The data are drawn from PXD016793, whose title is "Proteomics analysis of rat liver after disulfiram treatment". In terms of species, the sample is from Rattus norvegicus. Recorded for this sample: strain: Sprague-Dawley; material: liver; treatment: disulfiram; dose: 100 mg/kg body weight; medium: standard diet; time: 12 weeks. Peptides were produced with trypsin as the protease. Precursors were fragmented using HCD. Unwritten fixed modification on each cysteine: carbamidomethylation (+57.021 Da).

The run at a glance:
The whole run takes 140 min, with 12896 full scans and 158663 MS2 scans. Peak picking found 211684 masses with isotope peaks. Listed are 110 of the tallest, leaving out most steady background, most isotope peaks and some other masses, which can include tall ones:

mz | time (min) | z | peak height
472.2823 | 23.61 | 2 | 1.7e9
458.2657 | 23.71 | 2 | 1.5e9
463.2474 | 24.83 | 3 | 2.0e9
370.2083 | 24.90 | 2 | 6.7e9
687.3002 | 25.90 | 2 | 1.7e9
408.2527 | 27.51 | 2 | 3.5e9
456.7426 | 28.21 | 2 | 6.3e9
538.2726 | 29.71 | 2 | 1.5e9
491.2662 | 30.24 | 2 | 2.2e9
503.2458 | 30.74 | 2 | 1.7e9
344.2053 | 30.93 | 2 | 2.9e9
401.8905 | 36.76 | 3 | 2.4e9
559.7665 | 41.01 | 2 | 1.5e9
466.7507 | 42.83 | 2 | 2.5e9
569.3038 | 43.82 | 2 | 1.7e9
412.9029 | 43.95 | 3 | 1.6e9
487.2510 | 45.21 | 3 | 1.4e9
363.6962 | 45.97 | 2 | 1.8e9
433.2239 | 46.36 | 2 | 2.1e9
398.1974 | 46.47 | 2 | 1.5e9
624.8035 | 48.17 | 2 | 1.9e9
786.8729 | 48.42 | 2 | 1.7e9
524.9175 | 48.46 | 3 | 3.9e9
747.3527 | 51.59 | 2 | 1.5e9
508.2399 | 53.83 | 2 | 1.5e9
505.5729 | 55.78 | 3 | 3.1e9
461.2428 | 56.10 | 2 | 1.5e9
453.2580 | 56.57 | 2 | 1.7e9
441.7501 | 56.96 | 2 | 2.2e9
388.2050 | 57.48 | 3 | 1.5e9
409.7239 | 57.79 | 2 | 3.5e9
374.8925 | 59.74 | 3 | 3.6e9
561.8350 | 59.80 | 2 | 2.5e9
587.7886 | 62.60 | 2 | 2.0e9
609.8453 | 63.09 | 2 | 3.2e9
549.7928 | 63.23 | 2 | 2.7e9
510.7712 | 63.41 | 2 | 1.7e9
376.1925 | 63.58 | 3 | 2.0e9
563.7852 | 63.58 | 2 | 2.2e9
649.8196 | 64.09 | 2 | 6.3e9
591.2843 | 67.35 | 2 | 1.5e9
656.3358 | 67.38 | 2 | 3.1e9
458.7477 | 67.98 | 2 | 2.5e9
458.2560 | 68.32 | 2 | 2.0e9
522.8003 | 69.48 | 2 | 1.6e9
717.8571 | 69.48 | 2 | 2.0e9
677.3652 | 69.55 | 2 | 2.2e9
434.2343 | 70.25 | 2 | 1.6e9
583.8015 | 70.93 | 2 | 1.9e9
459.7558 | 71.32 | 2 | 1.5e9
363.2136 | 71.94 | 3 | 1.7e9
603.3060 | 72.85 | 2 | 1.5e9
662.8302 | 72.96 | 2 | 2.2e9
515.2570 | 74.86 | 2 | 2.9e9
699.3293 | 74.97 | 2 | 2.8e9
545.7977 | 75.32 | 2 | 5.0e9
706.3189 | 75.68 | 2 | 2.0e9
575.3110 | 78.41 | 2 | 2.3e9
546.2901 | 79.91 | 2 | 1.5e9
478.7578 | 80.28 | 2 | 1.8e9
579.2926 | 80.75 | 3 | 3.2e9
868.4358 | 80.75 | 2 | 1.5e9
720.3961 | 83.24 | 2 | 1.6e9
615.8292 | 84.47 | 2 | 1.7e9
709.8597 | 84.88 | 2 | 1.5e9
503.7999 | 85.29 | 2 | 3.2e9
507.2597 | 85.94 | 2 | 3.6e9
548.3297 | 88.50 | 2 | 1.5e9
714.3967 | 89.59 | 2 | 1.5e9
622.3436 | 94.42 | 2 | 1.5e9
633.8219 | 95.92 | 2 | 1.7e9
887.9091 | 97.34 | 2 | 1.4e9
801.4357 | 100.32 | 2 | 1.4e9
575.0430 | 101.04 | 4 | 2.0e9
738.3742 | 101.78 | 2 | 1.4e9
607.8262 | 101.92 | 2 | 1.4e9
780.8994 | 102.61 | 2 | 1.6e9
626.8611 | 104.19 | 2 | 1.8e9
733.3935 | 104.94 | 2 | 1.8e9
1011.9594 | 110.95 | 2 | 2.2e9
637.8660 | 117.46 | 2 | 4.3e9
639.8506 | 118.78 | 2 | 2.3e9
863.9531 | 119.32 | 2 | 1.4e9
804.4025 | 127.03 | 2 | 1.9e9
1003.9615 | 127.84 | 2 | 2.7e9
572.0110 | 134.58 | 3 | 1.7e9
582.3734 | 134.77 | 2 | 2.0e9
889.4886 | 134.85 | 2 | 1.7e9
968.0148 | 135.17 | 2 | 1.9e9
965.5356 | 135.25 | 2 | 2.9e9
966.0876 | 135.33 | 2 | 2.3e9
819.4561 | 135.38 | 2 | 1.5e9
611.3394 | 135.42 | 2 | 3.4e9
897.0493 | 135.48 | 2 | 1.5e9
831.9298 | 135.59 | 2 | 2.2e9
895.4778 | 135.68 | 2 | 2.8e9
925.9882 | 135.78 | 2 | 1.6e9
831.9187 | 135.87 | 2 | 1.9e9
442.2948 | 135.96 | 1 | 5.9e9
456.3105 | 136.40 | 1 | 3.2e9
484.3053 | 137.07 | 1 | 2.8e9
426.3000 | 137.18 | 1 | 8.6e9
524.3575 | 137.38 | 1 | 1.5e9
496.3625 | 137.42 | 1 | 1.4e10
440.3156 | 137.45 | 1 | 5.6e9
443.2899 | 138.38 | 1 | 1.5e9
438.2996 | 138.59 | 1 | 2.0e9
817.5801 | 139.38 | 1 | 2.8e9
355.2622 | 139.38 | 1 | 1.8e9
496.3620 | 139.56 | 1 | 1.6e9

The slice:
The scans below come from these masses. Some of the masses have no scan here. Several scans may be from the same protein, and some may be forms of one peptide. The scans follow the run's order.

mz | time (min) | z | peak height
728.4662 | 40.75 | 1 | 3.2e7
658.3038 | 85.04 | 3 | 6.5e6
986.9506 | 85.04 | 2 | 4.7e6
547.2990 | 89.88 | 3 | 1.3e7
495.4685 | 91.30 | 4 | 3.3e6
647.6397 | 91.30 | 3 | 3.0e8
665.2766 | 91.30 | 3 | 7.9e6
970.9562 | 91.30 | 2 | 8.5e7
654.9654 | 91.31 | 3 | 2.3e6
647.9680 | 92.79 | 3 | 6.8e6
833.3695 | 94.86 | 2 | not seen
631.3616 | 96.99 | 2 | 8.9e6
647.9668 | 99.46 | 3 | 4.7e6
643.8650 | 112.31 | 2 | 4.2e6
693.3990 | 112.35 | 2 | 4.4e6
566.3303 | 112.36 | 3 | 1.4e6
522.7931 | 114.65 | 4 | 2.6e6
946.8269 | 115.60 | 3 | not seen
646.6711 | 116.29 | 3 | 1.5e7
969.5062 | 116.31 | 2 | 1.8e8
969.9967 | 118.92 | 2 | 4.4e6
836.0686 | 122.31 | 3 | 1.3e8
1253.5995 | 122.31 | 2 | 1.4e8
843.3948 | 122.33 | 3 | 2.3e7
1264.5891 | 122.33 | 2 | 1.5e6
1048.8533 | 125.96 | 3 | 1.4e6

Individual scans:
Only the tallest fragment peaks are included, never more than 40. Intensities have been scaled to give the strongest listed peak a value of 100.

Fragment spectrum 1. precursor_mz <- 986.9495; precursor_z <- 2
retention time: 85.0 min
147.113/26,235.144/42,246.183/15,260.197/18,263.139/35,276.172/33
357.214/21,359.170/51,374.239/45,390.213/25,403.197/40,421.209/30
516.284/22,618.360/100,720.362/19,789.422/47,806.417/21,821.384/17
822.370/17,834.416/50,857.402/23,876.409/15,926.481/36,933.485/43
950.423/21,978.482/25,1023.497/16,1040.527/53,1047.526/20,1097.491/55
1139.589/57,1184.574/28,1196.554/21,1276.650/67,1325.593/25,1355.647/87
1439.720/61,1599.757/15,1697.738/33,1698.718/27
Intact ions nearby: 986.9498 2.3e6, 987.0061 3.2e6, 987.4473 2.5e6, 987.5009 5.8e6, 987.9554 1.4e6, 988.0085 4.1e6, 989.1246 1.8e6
Fragment ions: 147.113 [y1 +K], 246.183 [y2 +V], 821.384 [y6], 950.423 [y7 +E], 1097.491 [y8 +F], 1196.554 [y9 +V], 1325.593 [y10 +E], 1697.738 [y13 +NEE], 276.172 [b2 +FK], 390.213 [b3 +N], 876.409 [b7], 1023.497 [b8 +F], 357.214 [y3-H2O]
Sequence: FKNEEEVFEW[+31.9898]NNEVK 85%
Protein: Alpha-aminoadipic semialdehyde dehydrogenase (Aldh7a1, Q64057)

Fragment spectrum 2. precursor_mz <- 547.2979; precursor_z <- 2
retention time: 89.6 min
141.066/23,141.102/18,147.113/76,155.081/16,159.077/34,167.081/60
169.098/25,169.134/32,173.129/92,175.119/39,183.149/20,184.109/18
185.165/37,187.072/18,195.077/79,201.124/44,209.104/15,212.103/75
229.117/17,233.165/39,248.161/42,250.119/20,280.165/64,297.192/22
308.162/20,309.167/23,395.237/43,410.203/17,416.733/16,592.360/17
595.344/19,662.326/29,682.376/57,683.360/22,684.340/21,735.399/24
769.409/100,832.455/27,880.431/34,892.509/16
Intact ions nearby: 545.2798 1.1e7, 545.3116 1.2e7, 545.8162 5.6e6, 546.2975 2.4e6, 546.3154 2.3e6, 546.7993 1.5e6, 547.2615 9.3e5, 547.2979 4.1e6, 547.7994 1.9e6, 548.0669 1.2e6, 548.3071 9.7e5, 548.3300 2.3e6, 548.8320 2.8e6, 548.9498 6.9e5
Fragment ions: 147.113 [y1 +K], 248.161 [y2 +T], 595.344 [y5 +SIF], 682.376 [y6 +S], 769.409 [y7 +S], 155.081 [b1 +[+26.0157]-Q], 212.103 [b2 +G], 195.077 [b2-NH3], 308.162 [b3-NH3], 184.109 [a2], 297.192 [a3]
Sequence: [+26.0157]-QGLSSSIFTK 85%
Protein: Alpha-aminoadipic semialdehyde dehydrogenase (Aldh7a1, Q64057)

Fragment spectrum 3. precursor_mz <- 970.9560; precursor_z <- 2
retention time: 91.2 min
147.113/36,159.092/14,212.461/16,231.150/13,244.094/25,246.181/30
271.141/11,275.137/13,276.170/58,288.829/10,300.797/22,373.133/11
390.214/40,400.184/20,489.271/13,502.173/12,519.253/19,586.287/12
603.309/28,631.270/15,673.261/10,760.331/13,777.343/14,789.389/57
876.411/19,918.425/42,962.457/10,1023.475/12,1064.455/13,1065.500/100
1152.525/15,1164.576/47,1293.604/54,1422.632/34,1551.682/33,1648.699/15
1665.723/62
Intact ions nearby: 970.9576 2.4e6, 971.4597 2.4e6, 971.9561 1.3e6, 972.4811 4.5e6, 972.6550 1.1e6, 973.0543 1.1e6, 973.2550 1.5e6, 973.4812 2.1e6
Against scan 1, the neutral mass is about 31.99 Da lighter. The peaks in common include that scan's b2, b3, b7, b8, y1 and y2. Shifted by that mass: that scan's y6 to 789.389, y7 to 918.425, y8 to 1065.500, y9 to 1164.576, y10 to 1293.604.
Fragment ions: 147.113 [y1 +K], 246.181 [y2 +V], 489.271 [y4 +NE], 603.309 [y5 +N], 789.389 [y6 +W], 918.425 [y7 +E], 1065.500 [y8 +F], 1164.576 [y9 +V], 1293.604 [y10 +E], 1422.632 [y11 +E], 1551.682 [y12 +E], 1665.723 [y13 +N], 276.170 [b2 +FK], 390.214 [b3 +N], 519.253 [b4 +E], 777.343 [b6 +EE], 876.411 [b7 +V], 1023.475 [b8 +F], 1152.525 [b9 +E], 586.287 [y5-NH3], 1648.699 [y13-NH3], 631.270 [b5-NH3], 962.457 [parent-NH3++], 244.094 [internal-NE], 373.133 [internal-NEE], 159.092 [W immonium]
Sequence: FKNEEEVFEWNNEVK 99%
Protein: Alpha-aminoadipic semialdehyde dehydrogenase (Aldh7a1, Q64057)

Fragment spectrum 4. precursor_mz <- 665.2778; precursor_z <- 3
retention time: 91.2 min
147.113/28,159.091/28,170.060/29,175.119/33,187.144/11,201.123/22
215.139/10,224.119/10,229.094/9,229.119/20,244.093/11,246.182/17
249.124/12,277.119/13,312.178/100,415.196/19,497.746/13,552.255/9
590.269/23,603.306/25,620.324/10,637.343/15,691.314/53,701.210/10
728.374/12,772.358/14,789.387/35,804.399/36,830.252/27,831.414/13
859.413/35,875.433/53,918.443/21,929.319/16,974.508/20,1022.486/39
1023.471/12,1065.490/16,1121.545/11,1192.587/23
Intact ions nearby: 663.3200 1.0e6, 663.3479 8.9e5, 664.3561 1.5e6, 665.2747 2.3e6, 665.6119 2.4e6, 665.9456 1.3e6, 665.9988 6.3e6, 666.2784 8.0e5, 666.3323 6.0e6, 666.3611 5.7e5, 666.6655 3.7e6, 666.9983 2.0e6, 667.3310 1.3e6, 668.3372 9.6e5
Relative to scan 3, the neutral mass is about 52.91 Da heavier. Shared peaks include that scan's y1, y2, y5, y6 and y8. Moved by the same mass: that scan's b6 to 830.252, b7 to 929.319.
Fragment ions: 147.113 [y1 +K], 246.182 [y2 +V], 603.306 [y5 +NNE], 789.387 [y6 +W], 1065.490 [y8 +FE], 701.210 [b5], 830.252 [b6 +E], 929.319 [b7 +V], 772.358 [y6-NH3], 159.091 [W immonium]
Sequence: FKNEEEVFEWNNEVK, carrying an iron(III) ion in place of three protons (+52.911 Da) at an undetermined site 90%
Protein: Alpha-aminoadipic semialdehyde dehydrogenase (Aldh7a1, Q64057)

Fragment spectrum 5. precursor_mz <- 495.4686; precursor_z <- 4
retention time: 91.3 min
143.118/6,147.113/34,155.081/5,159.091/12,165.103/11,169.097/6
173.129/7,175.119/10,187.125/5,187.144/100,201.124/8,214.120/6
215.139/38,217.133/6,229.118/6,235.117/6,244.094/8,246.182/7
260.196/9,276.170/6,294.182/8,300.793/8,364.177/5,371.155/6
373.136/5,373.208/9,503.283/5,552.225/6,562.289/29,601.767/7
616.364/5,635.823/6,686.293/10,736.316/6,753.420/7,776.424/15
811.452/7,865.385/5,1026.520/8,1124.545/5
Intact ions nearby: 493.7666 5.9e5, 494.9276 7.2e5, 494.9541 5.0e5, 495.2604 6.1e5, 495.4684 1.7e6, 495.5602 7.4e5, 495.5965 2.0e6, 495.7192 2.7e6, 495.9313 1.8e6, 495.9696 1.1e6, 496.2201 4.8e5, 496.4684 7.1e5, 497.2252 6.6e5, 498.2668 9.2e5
Fragment ions: 147.113 [y1 +K], 246.182 [y2 +V], 552.225 [y8++], 601.767 [y9++ +V], 276.170 [b2 +FK], 159.091 [W immonium]
Sequence: FKNEEEVFEWNNEVK + a calcium ion in place of two protons (+37.947 Da) (site open) 40%
Protein: Alpha-aminoadipic semialdehyde dehydrogenase (Aldh7a1, Q64057), if the peptide is right

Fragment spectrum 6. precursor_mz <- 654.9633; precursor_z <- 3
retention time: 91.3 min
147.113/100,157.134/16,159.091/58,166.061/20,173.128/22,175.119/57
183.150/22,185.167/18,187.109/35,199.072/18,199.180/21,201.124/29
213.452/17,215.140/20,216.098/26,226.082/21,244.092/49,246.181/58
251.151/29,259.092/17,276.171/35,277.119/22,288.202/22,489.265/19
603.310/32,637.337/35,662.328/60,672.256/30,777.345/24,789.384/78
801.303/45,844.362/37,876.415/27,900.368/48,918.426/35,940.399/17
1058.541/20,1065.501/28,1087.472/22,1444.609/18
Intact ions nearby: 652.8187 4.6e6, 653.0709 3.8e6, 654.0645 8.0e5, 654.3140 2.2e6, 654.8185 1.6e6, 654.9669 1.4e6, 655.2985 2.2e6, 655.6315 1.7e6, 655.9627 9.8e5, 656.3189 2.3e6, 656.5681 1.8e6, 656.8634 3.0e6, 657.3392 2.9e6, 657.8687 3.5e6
Compared with scan 3, this peptide measures about 21.97 Da heavier. Recurring here: scan 3's b2, b6, b7, y1, y2, y4, y5 and y6. Moved by the same mass: that scan's y7 to 940.399, y8 to 1087.472, y11 to 1444.609.
Fragment ions: 147.113 [y1 +K], 246.181 [y2 +V], 489.265 [y4 +NE], 603.310 [y5 +N], 789.384 [y6 +W], 940.399 [y7 +E[+21.9819]], 1087.472 [y8 +F], 1444.609 [y11 +EEV], 844.362 [y13++ +NE], 276.171 [b2 +FK], 777.345 [b6], 876.415 [b7 +V], 900.368 [b14-NH3++], 216.098 [internal-NE-CO], 226.082 [internal-NE-H2O], 244.092 [internal-NE], 259.092 [internal-EE], 159.091 [W immonium]
Sequence: FKNEEEVFEWNNEVK with a sodium ion in place of a proton (+21.982 Da) (unlocalised) 90%
Protein: Alpha-aminoadipic semialdehyde dehydrogenase (Aldh7a1, Q64057)

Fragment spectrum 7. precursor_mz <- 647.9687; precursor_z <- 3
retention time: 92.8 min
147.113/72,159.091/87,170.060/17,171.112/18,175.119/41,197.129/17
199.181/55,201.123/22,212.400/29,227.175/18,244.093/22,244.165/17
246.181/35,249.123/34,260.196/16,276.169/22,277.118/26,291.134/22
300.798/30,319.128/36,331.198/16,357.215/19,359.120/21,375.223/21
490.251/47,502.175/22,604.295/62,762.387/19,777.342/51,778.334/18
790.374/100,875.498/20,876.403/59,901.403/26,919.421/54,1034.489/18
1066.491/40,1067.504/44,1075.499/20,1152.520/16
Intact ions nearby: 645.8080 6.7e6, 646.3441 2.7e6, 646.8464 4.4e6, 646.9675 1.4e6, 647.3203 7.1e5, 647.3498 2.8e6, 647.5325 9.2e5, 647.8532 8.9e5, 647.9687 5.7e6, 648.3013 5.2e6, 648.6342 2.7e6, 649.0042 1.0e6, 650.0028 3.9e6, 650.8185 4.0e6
Against scan 3, this peptide measures about 0.99 Da heavier. Recurring here: that scan's b2, b6, b7, b9, y1 and y2. Moved by the same mass: that scan's y4 to 490.251, y5 to 604.295, y6 to 790.374, y7 to 919.421, y8 to 1066.491.
Fragment ions: 147.113 [y1 +K], 246.181 [y2 +V], 375.223 [y3 +E], 490.251 [y4 +N[+0.9840]], 604.295 [y5 +N], 790.374 [y6 +W], 919.421 [y7 +E], 1066.491 [y8 +F], 276.169 [b2 +FK], 777.342 [b6], 876.403 [b7 +V], 1152.520 [b9 +FE], 357.215 [y3-H2O], 901.403 [y7-H2O], 244.093 [internal-NE], 249.123 [internal-FE-CO], 277.118 [internal-FE], 359.120 [internal-NN[+0.9840]E], 502.175 [internal-NEEE], 159.091 [W immonium]
Sequence: FKNEEEVFEWNN[+0.9840]EVK 95%
Protein: Alpha-aminoadipic semialdehyde dehydrogenase (Aldh7a1, Q64057)

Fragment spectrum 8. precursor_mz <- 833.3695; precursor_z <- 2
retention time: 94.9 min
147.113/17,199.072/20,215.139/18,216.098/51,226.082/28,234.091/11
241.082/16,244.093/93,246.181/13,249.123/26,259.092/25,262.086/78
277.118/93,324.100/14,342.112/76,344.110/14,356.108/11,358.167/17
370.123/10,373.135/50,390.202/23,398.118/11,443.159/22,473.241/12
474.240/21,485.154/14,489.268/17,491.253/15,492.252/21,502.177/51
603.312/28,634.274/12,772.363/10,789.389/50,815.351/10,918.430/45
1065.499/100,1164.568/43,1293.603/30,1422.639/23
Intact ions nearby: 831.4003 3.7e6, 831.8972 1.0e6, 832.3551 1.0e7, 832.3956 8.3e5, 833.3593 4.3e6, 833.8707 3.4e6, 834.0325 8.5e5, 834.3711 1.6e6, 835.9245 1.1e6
Compared with scan 3, this peptide measures about 275.17 Da lighter. Recurring here: scan 3's y2, y4, y5, y6, y7, y8, y9 and y10. Shifted by that mass: scan 3's b6 to 502.177 (b4 here).
Fragment ions: 147.113 [y1 +K], 246.181 [y2 +V], 489.268 [y4 +NE], 603.312 [y5 +N], 789.389 [y6 +W], 918.430 [y7 +E], 1065.499 [y8 +F], 1164.568 [y9 +V], 1293.603 [y10 +E], 244.093 [b2 +NE], 373.135 [b3 +E], 502.177 [b4 +E], 772.363 [y6-NH3], 226.082 [b2-H2O], 356.108 [b3-NH3], 485.154 [b4-NH3], 216.098 [a2], 241.082 [internal-EE-H2O], 249.123 [internal-FE-CO], 259.092 [internal-EE], 277.118 [internal-FE]
Sequence: NEEEVFEWNNEVK 90%
Protein: Alpha-aminoadipic semialdehyde dehydrogenase (Aldh7a1, Q64057)

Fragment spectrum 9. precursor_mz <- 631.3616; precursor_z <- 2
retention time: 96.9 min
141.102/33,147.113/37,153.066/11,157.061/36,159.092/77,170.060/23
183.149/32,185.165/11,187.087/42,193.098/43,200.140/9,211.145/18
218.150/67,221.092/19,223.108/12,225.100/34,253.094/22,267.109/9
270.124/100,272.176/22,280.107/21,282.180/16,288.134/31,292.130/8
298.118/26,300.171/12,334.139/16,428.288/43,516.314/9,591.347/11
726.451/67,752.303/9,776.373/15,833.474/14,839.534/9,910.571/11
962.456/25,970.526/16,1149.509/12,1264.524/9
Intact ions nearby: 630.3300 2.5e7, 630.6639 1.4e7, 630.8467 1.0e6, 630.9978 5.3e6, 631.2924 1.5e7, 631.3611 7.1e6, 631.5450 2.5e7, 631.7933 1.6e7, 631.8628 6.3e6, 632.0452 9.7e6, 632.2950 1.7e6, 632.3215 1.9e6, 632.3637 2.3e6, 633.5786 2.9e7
Fragment ions: 147.113 [y1 +K], 516.314 [y5], 726.451 [y7 +PL], 839.534 [y8 +L], 910.571 [y9 +A], 334.139 [b3-H2O], 223.108 [a2]
Sequence: YSTALPLAQGIK 90%
Protein: Alpha-aminoadipic semialdehyde dehydrogenase (Aldh7a1, Q64057)

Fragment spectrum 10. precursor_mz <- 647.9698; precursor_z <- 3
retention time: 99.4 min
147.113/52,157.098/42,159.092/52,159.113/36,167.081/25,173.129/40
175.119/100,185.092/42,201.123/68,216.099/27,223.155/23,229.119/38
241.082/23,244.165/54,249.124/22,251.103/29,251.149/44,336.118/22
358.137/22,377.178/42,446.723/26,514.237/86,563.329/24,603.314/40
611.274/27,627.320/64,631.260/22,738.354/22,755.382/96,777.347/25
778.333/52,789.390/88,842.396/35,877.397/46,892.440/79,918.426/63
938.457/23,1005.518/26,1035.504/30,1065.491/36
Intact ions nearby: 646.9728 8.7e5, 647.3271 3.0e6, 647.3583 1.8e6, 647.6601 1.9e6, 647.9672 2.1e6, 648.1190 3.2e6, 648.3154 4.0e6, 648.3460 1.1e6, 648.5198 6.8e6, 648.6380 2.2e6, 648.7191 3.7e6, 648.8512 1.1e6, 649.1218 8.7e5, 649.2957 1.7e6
Compared with scan 3, the neutral mass is about 0.99 Da heavier. The peaks in common include scan 3's y1, y5, y6, y7 and y8. Shifted by that mass: scan 3's b6 to 778.333, b7 to 877.397.
Fragment ions: 147.113 [y1 +K], 603.314 [y5], 789.390 [y6 +W], 918.426 [y7 +E], 1065.491 [y8 +F], 778.333 [b6], 877.397 [b7 +V], 631.260 [b5-H2O], 358.137 [internal-NNE], 159.092 [W immonium]
Sequence: FKN[+0.9840]EEEVFEWNNEVK 80%
Protein: Alpha-aminoadipic semialdehyde dehydrogenase (Aldh7a1, Q64057), if the peptide is right

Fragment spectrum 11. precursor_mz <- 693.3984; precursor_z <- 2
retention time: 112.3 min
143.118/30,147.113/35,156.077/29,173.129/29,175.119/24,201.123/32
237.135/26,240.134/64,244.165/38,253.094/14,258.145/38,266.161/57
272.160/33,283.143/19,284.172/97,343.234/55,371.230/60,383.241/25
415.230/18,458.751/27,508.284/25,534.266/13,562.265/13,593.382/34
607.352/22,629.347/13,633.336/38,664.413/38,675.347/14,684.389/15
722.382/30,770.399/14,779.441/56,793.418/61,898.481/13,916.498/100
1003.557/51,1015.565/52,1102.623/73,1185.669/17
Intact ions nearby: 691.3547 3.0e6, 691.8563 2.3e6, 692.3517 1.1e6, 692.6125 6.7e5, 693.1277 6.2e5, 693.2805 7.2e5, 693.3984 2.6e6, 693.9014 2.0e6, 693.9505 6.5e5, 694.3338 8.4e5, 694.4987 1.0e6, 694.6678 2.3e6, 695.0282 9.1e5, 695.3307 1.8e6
Fragment ions: 147.113 [y1 +K], 284.172 [y2 +H], 383.241 [y3 +V], 593.382 [y5 +PI], 664.413 [y6 +A], 779.441 [y7 +D], 916.498 [y8 +H], 458.751 [y8++], 1015.565 [y9 +V], 508.284 [y9++], 1185.669 [y11 +GL], 201.123 [b2 +VT], 258.145 [b3 +G], 371.230 [b4 +L], 607.352 [b6 +VH], 722.382 [b7 +D], 793.418 [b8 +A], 1003.557 [b10 +PI], 1102.623 [b11 +V], 266.161 [y2-H2O], 898.481 [y8-H2O], 240.134 [b3-H2O], 173.129 [a2], 343.234 [a4], 684.389 [parent-H2O++], 237.135 [internal-VH], 253.094 [internal-HD], 272.160 [internal-TGL]
Sequence: VTGLVHDAPIVHK 99%
Protein: Alpha-aminoadipic semialdehyde dehydrogenase (Aldh7a1, Q64057)

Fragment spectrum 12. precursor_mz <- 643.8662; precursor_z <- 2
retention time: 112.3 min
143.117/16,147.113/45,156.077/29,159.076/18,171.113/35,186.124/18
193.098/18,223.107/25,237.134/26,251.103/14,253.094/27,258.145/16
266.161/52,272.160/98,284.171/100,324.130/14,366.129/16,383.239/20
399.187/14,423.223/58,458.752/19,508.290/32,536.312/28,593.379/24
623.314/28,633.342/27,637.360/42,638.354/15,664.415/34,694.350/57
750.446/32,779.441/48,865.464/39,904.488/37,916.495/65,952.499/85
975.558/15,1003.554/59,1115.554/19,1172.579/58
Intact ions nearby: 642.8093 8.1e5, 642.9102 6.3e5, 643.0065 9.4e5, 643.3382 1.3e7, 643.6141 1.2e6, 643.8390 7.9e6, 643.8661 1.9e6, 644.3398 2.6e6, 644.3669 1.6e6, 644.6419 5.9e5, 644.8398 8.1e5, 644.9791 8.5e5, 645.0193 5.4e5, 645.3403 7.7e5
Relative to scan 11, the neutral mass is about 99.06 Da lighter. The two peak together, so the shorter may have broken off the longer in the ion source. Shared peaks include scan 11's y1, y2, y3, y5, y6, y7, y8 and y8++. Moved by the same mass: scan 11's b3 to 159.076 (b2 here), b4 to 272.160 (b3 here), b6 to 508.290 (b5 here), b7 to 623.314 (b6 here), b8 to 694.350 (b7 here).
Fragment ions: 147.113 [y1 +K], 284.171 [y2 +H], 383.239 [y3 +V], 593.379 [y5 +PI], 664.415 [y6 +A], 779.441 [y7 +D], 916.495 [y8 +H], 458.752 [y8++], 159.076 [b2 +TG], 272.160 [b3 +L], 508.290 [b5 +VH], 623.314 [b6 +D], 694.350 [b7 +A], 904.488 [b9 +PI], 1003.554 [b10 +V], 266.161 [y2-H2O], 975.558 [a10], 143.117 [internal-GL-CO], 171.113 [internal-GL], 237.134 [internal-VH], 253.094 [internal-HD], 324.130 [internal-HDA]
Sequence: TGLVHDAPIVHK 99%
Protein: Alpha-aminoadipic semialdehyde dehydrogenase (Aldh7a1, Q64057)

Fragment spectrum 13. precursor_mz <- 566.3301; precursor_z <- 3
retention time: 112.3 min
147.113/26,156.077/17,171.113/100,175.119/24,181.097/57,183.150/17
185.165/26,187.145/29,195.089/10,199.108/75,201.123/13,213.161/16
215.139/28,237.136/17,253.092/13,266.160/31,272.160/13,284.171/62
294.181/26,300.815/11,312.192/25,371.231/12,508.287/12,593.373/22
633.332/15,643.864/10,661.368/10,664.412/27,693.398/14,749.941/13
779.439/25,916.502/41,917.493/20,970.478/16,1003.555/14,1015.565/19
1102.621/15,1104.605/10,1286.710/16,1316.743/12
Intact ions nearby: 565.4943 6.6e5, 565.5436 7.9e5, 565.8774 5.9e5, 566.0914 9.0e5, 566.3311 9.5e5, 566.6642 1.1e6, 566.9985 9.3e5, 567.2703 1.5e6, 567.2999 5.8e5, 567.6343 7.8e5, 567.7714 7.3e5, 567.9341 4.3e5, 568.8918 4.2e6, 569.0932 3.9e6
Compared with scan 11, the neutral mass is about 311.19 Da heavier. The two peak together, so the shorter may have broken off the longer in the ion source. The peaks in common include scan 11's y1, y2, y5, y6, y7, y8, y9 and y9++. Moved by the same mass: scan 11's b8 to 1104.605 (b11 here).
Fragment ions: 147.113 [y1 +K], 284.171 [y2 +H], 593.373 [y5 +PIV], 664.412 [y6 +A], 779.439 [y7 +D], 916.502 [y8 +H], 1015.565 [y9 +V], 508.287 [y9++], 1286.710 [y12 +TGL], 643.864 [y12++], 693.398 [y13++ +V], 749.941 [y14++ +I], 199.108 [b2 +PT], 312.192 [b3 +I], 1104.605 [b11], 266.160 [y2-H2O], 181.097 [b2-H2O], 294.181 [b3-H2O], 171.113 [a2], 185.165 [internal-IV-CO], 187.145 [internal-TI-CO], 201.123 [internal-VT], 213.161 [internal-IV], 215.139 [internal-TI], 237.136 [internal-VH], 253.092 [internal-HD], 272.160 [internal-TGL], 371.231 [internal-IVTG]
Sequence: PTIVTGLVHDAPIVHK 99%
Protein: Alpha-aminoadipic semialdehyde dehydrogenase (Aldh7a1, Q64057)

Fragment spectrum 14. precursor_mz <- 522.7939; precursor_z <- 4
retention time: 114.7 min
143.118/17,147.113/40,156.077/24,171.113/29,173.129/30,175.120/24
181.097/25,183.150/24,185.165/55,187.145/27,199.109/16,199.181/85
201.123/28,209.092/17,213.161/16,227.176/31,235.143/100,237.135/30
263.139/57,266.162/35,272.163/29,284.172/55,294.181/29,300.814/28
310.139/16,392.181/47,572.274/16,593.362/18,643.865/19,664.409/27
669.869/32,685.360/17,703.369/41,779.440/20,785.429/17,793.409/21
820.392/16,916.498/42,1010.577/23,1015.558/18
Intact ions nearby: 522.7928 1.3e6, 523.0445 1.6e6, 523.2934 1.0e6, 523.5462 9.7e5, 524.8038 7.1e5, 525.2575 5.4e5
Compared with scan 13, the neutral mass is about 391.18 Da heavier. Shared peaks include that scan's y1, y2, y6, y7, y8, y9 and y12++. Shifted by that mass: that scan's b3 to 703.369 (b6 here).
Fragment ions: 147.113 [y1 +K], 284.172 [y2 +H], 664.409 [y6], 779.440 [y7 +D], 916.498 [y8 +H], 1015.558 [y9 +V], 643.865 [y12++ +TGL], 263.139 [b2 +YV], 392.181 [b3 +E], 703.369 [b6 +PTI], 266.162 [y2-H2O], 572.274 [b5-H2O], 685.360 [b6-H2O], 235.143 [a2], 143.118 [internal-GL-CO], 171.113 [internal-GL], 173.129 [internal-VT-CO], 181.097 [internal-PT-H2O], 185.165 [internal-IV-CO], 199.109 [internal-PT], 201.123 [internal-VT], 213.161 [internal-IV], 237.135 [internal-VH]
Sequence: YVEPTIVTGLVHDAPIVHK 99%
Protein: Alpha-aminoadipic semialdehyde dehydrogenase (Aldh7a1, Q64057)

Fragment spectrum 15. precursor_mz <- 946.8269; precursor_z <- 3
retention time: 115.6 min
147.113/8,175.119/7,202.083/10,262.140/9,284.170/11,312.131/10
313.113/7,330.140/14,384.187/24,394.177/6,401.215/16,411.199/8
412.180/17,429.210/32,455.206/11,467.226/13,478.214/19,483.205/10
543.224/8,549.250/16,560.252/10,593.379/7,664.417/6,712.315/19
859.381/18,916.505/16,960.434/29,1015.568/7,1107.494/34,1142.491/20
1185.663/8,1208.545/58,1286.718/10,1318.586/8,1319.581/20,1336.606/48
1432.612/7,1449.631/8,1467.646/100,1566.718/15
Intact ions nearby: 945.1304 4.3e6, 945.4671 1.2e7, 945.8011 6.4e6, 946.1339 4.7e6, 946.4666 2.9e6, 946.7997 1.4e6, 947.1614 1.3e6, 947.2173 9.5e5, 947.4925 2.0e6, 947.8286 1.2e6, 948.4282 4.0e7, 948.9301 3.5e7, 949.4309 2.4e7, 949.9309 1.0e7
Compared with scan 14, the neutral mass is about 750.31 Da heavier. The peaks in common include scan 14's y1, y2, y6, y8 and y9. Moved by the same mass: scan 14's b3 to 1142.491 (b10 here).
Fragment ions: 147.113 [y1 +K], 284.170 [y2 +H], 593.379 [y5 +PIV], 664.417 [y6 +A], 916.505 [y8 +HD], 1015.568 [y9 +V], 1185.663 [y11 +GL], 1286.718 [y12 +T], 483.205 [b4], 1142.491 [b10], 455.206 [a4]
Sequence: VMDHPGNYVEPTIVTGLVHDAPIVHK 90%
Protein: Alpha-aminoadipic semialdehyde dehydrogenase (Aldh7a1, Q64057)

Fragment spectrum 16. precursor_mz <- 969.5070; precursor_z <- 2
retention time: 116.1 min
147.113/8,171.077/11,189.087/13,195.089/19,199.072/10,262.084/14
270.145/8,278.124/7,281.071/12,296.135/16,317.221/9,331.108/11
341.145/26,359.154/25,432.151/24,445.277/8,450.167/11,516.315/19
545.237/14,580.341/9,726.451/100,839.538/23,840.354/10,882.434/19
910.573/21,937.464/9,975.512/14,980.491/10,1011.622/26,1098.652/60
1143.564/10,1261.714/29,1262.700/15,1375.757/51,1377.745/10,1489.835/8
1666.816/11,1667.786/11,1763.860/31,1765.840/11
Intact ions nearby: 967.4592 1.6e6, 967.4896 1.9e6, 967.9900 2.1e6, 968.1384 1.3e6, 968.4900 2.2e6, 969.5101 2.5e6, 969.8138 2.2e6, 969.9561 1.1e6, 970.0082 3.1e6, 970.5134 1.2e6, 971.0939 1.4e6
Compared with scan 9, the neutral mass is about 676.29 Da heavier. The peaks in common include scan 9's y1, y5, y7, y8 and y9.
Fragment ions: 147.113 [y1 +K], 317.221 [y3 +GI], 445.277 [y4 +Q], 516.315 [y5 +A], 726.451 [y7 +PL], 839.538 [y8 +L], 910.573 [y9 +A], 1011.622 [y10 +T], 1098.652 [y11 +S], 1261.714 [y12 +Y], 1375.757 [y13 +N], 189.087 [b2 +ST], 450.167 [b4 +CT], 840.354 [b7 +INY], 171.077 [b2-H2O], 331.108 [b3-H2O], 432.151 [b4-H2O], 545.237 [b5-H2O], 262.084 [internal-TC]
Sequence: STCTINYSTALPLAQGIK 99%
Protein: Alpha-aminoadipic semialdehyde dehydrogenase (Aldh7a1, Q64057)
Probably co-isolated: GHTVLAGMNVYPPEFENIKEEYNVR/3 at m/z 969.48, with 195.089 [b2], 296.135 [b3], 1143.564 [b11], 1666.816 [y13], 1763.860 [y14]

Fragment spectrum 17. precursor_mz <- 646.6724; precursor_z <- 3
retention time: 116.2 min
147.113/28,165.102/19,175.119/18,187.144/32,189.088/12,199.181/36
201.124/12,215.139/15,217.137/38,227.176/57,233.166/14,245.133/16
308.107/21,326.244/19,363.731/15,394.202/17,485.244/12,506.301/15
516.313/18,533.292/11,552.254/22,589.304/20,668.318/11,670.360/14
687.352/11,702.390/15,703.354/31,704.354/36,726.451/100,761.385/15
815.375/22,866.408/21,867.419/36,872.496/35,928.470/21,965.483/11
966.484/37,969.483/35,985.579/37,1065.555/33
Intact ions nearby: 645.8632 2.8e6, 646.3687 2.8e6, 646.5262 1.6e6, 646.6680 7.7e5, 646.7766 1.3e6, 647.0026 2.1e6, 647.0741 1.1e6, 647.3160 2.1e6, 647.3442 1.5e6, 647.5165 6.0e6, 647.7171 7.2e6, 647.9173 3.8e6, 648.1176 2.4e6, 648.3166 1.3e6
Same neutral mass as scan 16, at another charge and at about the same time. The peaks in common include scan 16's b2, y1, y5 and y7.
Fragment ions: 147.113 [y1 +K], 516.313 [y5], 726.451 [y7 +PL], 363.731 [y7++], 189.088 [b2 +ST]
Sequence: STCTINYSTALPLAQGIK 60%
Protein: Alpha-aminoadipic semialdehyde dehydrogenase (Aldh7a1, Q64057), if the peptide is right

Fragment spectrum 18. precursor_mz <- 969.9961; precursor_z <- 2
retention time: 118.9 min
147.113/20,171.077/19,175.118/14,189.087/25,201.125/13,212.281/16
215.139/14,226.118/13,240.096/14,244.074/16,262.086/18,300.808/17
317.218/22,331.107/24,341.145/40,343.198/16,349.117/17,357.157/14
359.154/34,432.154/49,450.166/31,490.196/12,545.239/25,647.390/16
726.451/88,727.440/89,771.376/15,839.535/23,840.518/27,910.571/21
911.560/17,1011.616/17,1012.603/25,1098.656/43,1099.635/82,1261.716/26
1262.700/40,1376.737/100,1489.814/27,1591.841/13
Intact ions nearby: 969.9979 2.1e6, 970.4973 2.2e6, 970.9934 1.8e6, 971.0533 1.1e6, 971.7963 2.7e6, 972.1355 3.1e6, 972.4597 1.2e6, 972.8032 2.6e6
Compared with scan 16, the neutral mass is about 0.98 Da heavier. The peaks in common include that scan's y1, y3, y7, y8, y9, y10, y11 and y12. Shifted by that mass: scan 16's y13 to 1376.737.
Fragment ions: 147.113 [y1 +K], 317.218 [y3 +GI], 726.451 [y7], 839.535 [y8 +L], 910.571 [y9 +A], 1011.616 [y10 +T], 1098.656 [y11 +S], 1261.716 [y12 +Y], 1376.737 [y13 +N[+0.9840]], 1489.814 [y14 +I], 189.087 [b2 +ST], 349.117 [b3 +C], 450.166 [b4 +T], 171.077 [b2-H2O], 331.107 [b3-H2O], 432.154 [b4-H2O], 545.239 [b5-H2O], 215.139 [internal-TI], 244.074 [internal-TC-H2O], 262.086 [internal-TC], 490.196 [internal-CTIN[+0.9840]]
Sequence: STCTIN[+0.9840]YSTALPLAQGIK 60%; alternatively STCTINYSTALPLAQ[+0.9840]GIK 25%
Protein: Alpha-aminoadipic semialdehyde dehydrogenase (Aldh7a1, Q64057)

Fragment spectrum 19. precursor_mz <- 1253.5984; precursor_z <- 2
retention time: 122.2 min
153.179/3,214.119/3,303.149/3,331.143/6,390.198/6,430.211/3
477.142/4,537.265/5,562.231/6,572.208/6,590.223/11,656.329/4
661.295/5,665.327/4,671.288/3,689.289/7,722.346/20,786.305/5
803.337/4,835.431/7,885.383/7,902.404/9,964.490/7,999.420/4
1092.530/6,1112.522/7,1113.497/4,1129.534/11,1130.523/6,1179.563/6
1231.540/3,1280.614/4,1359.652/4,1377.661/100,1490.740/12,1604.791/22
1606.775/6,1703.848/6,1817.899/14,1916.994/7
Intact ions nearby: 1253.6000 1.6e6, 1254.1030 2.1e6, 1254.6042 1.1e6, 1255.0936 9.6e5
Fragment ions: 390.198 [y4], 537.265 [y5 +F], 665.327 [y7 +GA], 722.346 [y8 +G], 835.431 [y9 +I], 1092.530 [y12 +GAE], 1179.563 [y13 +S], 1280.614 [y14 +T], 1377.661 [y15 +P], 1490.740 [y16 +I], 1604.791 [y17 +N], 1703.848 [y18 +V], 1817.899 [y19 +N], 1916.994 [y20 +V], 477.142 [b5], 590.223 [b6 +I], 689.289 [b7 +V], 803.337 [b8 +N], 902.404 [b9 +V], 1129.534 [b11 +NI], 1359.652 [y15-H2O], 572.208 [b6-H2O], 671.288 [b7-H2O], 786.305 [b8-NH3], 885.383 [b9-NH3], 999.420 [b10-NH3], 562.231 [a6], 661.295 [a7], 214.119 [internal-VN], 331.143 [internal-CGI], 430.211 [internal-CGIV]
Sequence: GSDCGIVNVNIPTSGAEIGGAFGGEK 99%
Protein: Alpha-aminoadipic semialdehyde dehydrogenase (Aldh7a1, Q64057)

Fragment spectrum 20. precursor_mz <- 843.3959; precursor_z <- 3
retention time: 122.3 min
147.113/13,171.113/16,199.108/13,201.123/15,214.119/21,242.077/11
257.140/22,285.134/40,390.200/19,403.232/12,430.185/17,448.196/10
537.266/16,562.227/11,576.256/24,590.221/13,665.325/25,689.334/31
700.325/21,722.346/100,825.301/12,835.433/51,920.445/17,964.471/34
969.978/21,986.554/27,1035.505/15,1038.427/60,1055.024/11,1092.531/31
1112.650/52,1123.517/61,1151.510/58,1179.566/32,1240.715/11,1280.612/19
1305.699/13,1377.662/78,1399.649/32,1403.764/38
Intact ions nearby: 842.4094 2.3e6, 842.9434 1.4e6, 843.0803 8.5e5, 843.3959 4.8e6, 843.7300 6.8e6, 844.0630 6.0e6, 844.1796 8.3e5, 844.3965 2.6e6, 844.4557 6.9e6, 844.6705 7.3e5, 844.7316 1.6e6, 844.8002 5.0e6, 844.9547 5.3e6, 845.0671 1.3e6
Fragment ions: -
Sequence: unassigned

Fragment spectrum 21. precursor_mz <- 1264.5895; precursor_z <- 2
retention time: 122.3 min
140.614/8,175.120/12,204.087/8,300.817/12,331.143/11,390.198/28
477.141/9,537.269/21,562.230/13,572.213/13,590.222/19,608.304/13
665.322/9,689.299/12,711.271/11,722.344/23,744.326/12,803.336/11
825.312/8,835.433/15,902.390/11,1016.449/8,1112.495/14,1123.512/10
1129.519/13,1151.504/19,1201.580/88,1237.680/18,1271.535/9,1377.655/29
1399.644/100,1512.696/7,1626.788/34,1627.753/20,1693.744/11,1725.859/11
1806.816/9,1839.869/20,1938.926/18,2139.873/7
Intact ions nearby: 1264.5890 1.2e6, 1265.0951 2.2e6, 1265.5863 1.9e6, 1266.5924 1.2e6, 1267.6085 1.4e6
Relative to scan 19, the neutral mass is about 21.98 Da heavier. The peaks in common include that scan's b8, b9, b11, y4, y5, y7, y8 and y9. Moved by the same mass: scan 19's y15 to 1399.644, y17 to 1626.788, y18 to 1725.859, y19 to 1839.869.
Fragment ions: 390.198 [y4], 537.269 [y5 +F], 608.304 [y6 +A], 665.322 [y7 +G], 722.344 [y8 +G], 835.433 [y9 +I], 1399.644 [y15], 1626.788 [y17 +NI], 1725.859 [y18 +V], 1839.869 [y19 +N], 1938.926 [y20 +V], 477.141 [b5], 590.222 [b6 +I], 689.299 [b7 +V], 803.336 [b8 +N], 902.390 [b9 +V], 1016.449 [b10 +N], 1129.519 [b11 +I], 1693.744 [b17], 1806.816 [b18 +I], 572.213 [b6-H2O], 1112.495 [b11-NH3], 562.230 [a6], 331.143 [internal-CGI]
Sequence: GSDCGIVNVNIPTSGAEIGGAFGGEK with a sodium ion in place of a proton (+21.982 Da); the site is not settled 90%
Protein: Alpha-aminoadipic semialdehyde dehydrogenase (Aldh7a1, Q64057)

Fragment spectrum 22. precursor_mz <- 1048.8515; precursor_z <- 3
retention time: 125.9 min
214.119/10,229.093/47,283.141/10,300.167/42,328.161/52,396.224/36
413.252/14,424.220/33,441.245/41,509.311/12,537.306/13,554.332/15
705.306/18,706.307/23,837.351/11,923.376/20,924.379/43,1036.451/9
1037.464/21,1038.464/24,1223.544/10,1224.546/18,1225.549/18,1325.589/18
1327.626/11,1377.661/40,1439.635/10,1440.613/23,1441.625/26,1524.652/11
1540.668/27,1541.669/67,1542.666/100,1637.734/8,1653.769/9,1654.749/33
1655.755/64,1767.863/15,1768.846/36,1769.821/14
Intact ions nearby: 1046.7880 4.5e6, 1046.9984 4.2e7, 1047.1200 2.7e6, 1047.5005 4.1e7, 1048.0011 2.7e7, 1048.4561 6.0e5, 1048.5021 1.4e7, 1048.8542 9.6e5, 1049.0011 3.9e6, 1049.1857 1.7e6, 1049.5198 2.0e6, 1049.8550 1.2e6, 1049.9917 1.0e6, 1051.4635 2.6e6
Fragment ions: -
Sequence: unknown

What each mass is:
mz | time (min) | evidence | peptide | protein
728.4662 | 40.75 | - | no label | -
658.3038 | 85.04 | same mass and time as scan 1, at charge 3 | FKNEEEVFEW[+31.9898]NNEVK | Aldh7a1
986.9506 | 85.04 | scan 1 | FKNEEEVFEW[+31.9898]NNEVK | Aldh7a1
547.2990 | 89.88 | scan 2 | [+26.0157]-QGLSSSIFTK | Aldh7a1
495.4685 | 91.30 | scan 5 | FKNEEEVFEWNNEVK, carrying a calcium ion in place of two protons (+37.947 Da) at an undetermined site (only a guess) | Aldh7a1, if the peptide is right
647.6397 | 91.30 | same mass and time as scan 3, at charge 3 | FKNEEEVFEWNNEVK | Aldh7a1
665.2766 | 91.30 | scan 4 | FKNEEEVFEWNNEVK plus an iron(III) ion in place of three protons (+52.911 Da), site not determined | Aldh7a1
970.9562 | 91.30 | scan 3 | FKNEEEVFEWNNEVK | Aldh7a1
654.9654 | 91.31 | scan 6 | FKNEEEVFEWNNEVK with a sodium ion in place of a proton (+21.982 Da) (unlocalised) | Aldh7a1
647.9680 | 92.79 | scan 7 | FKNEEEVFEWNN[+0.9840]EVK | Aldh7a1
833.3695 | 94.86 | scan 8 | NEEEVFEWNNEVK | Aldh7a1
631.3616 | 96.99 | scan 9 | YSTALPLAQGIK | Aldh7a1
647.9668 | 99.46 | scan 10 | FKN[+0.9840]EEEVFEWNNEVK (uncertain) | Aldh7a1, if the peptide is right
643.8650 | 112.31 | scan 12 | TGLVHDAPIVHK | Aldh7a1
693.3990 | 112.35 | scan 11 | VTGLVHDAPIVHK | Aldh7a1
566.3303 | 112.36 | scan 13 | PTIVTGLVHDAPIVHK | Aldh7a1
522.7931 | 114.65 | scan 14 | YVEPTIVTGLVHDAPIVHK | Aldh7a1
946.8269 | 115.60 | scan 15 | VMDHPGNYVEPTIVTGLVHDAPIVHK | Aldh7a1
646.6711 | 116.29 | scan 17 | STCTINYSTALPLAQGIK (uncertain) | Aldh7a1, if the peptide is right
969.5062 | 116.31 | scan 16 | STCTINYSTALPLAQGIK | Aldh7a1
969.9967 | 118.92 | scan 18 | STCTIN[+0.9840]YSTALPLAQGIK (site uncertain) | Aldh7a1
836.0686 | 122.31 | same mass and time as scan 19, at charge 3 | GSDCGIVNVNIPTSGAEIGGAFGGEK | Aldh7a1
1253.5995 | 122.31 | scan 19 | GSDCGIVNVNIPTSGAEIGGAFGGEK | Aldh7a1
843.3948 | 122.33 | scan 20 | no label | -
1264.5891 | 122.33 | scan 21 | GSDCGIVNVNIPTSGAEIGGAFGGEK with a sodium ion in place of a proton (+21.982 Da); the site is not settled | Aldh7a1
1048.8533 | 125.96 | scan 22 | no label | -

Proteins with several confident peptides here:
- Scans 1, 2, 3, 4, 6, 7, 8, 9, 11, 12, 13, 14, 15, 16, 18, 19 and 21: 11 peptides of Alpha-aminoadipic semialdehyde dehydrogenase (Aldh7a1, Q64057). These scans cover residues 401-426, 438-462, 475-500 and 520-537 of its 539 residues. Scans 5, 10 and 17 may belong here too.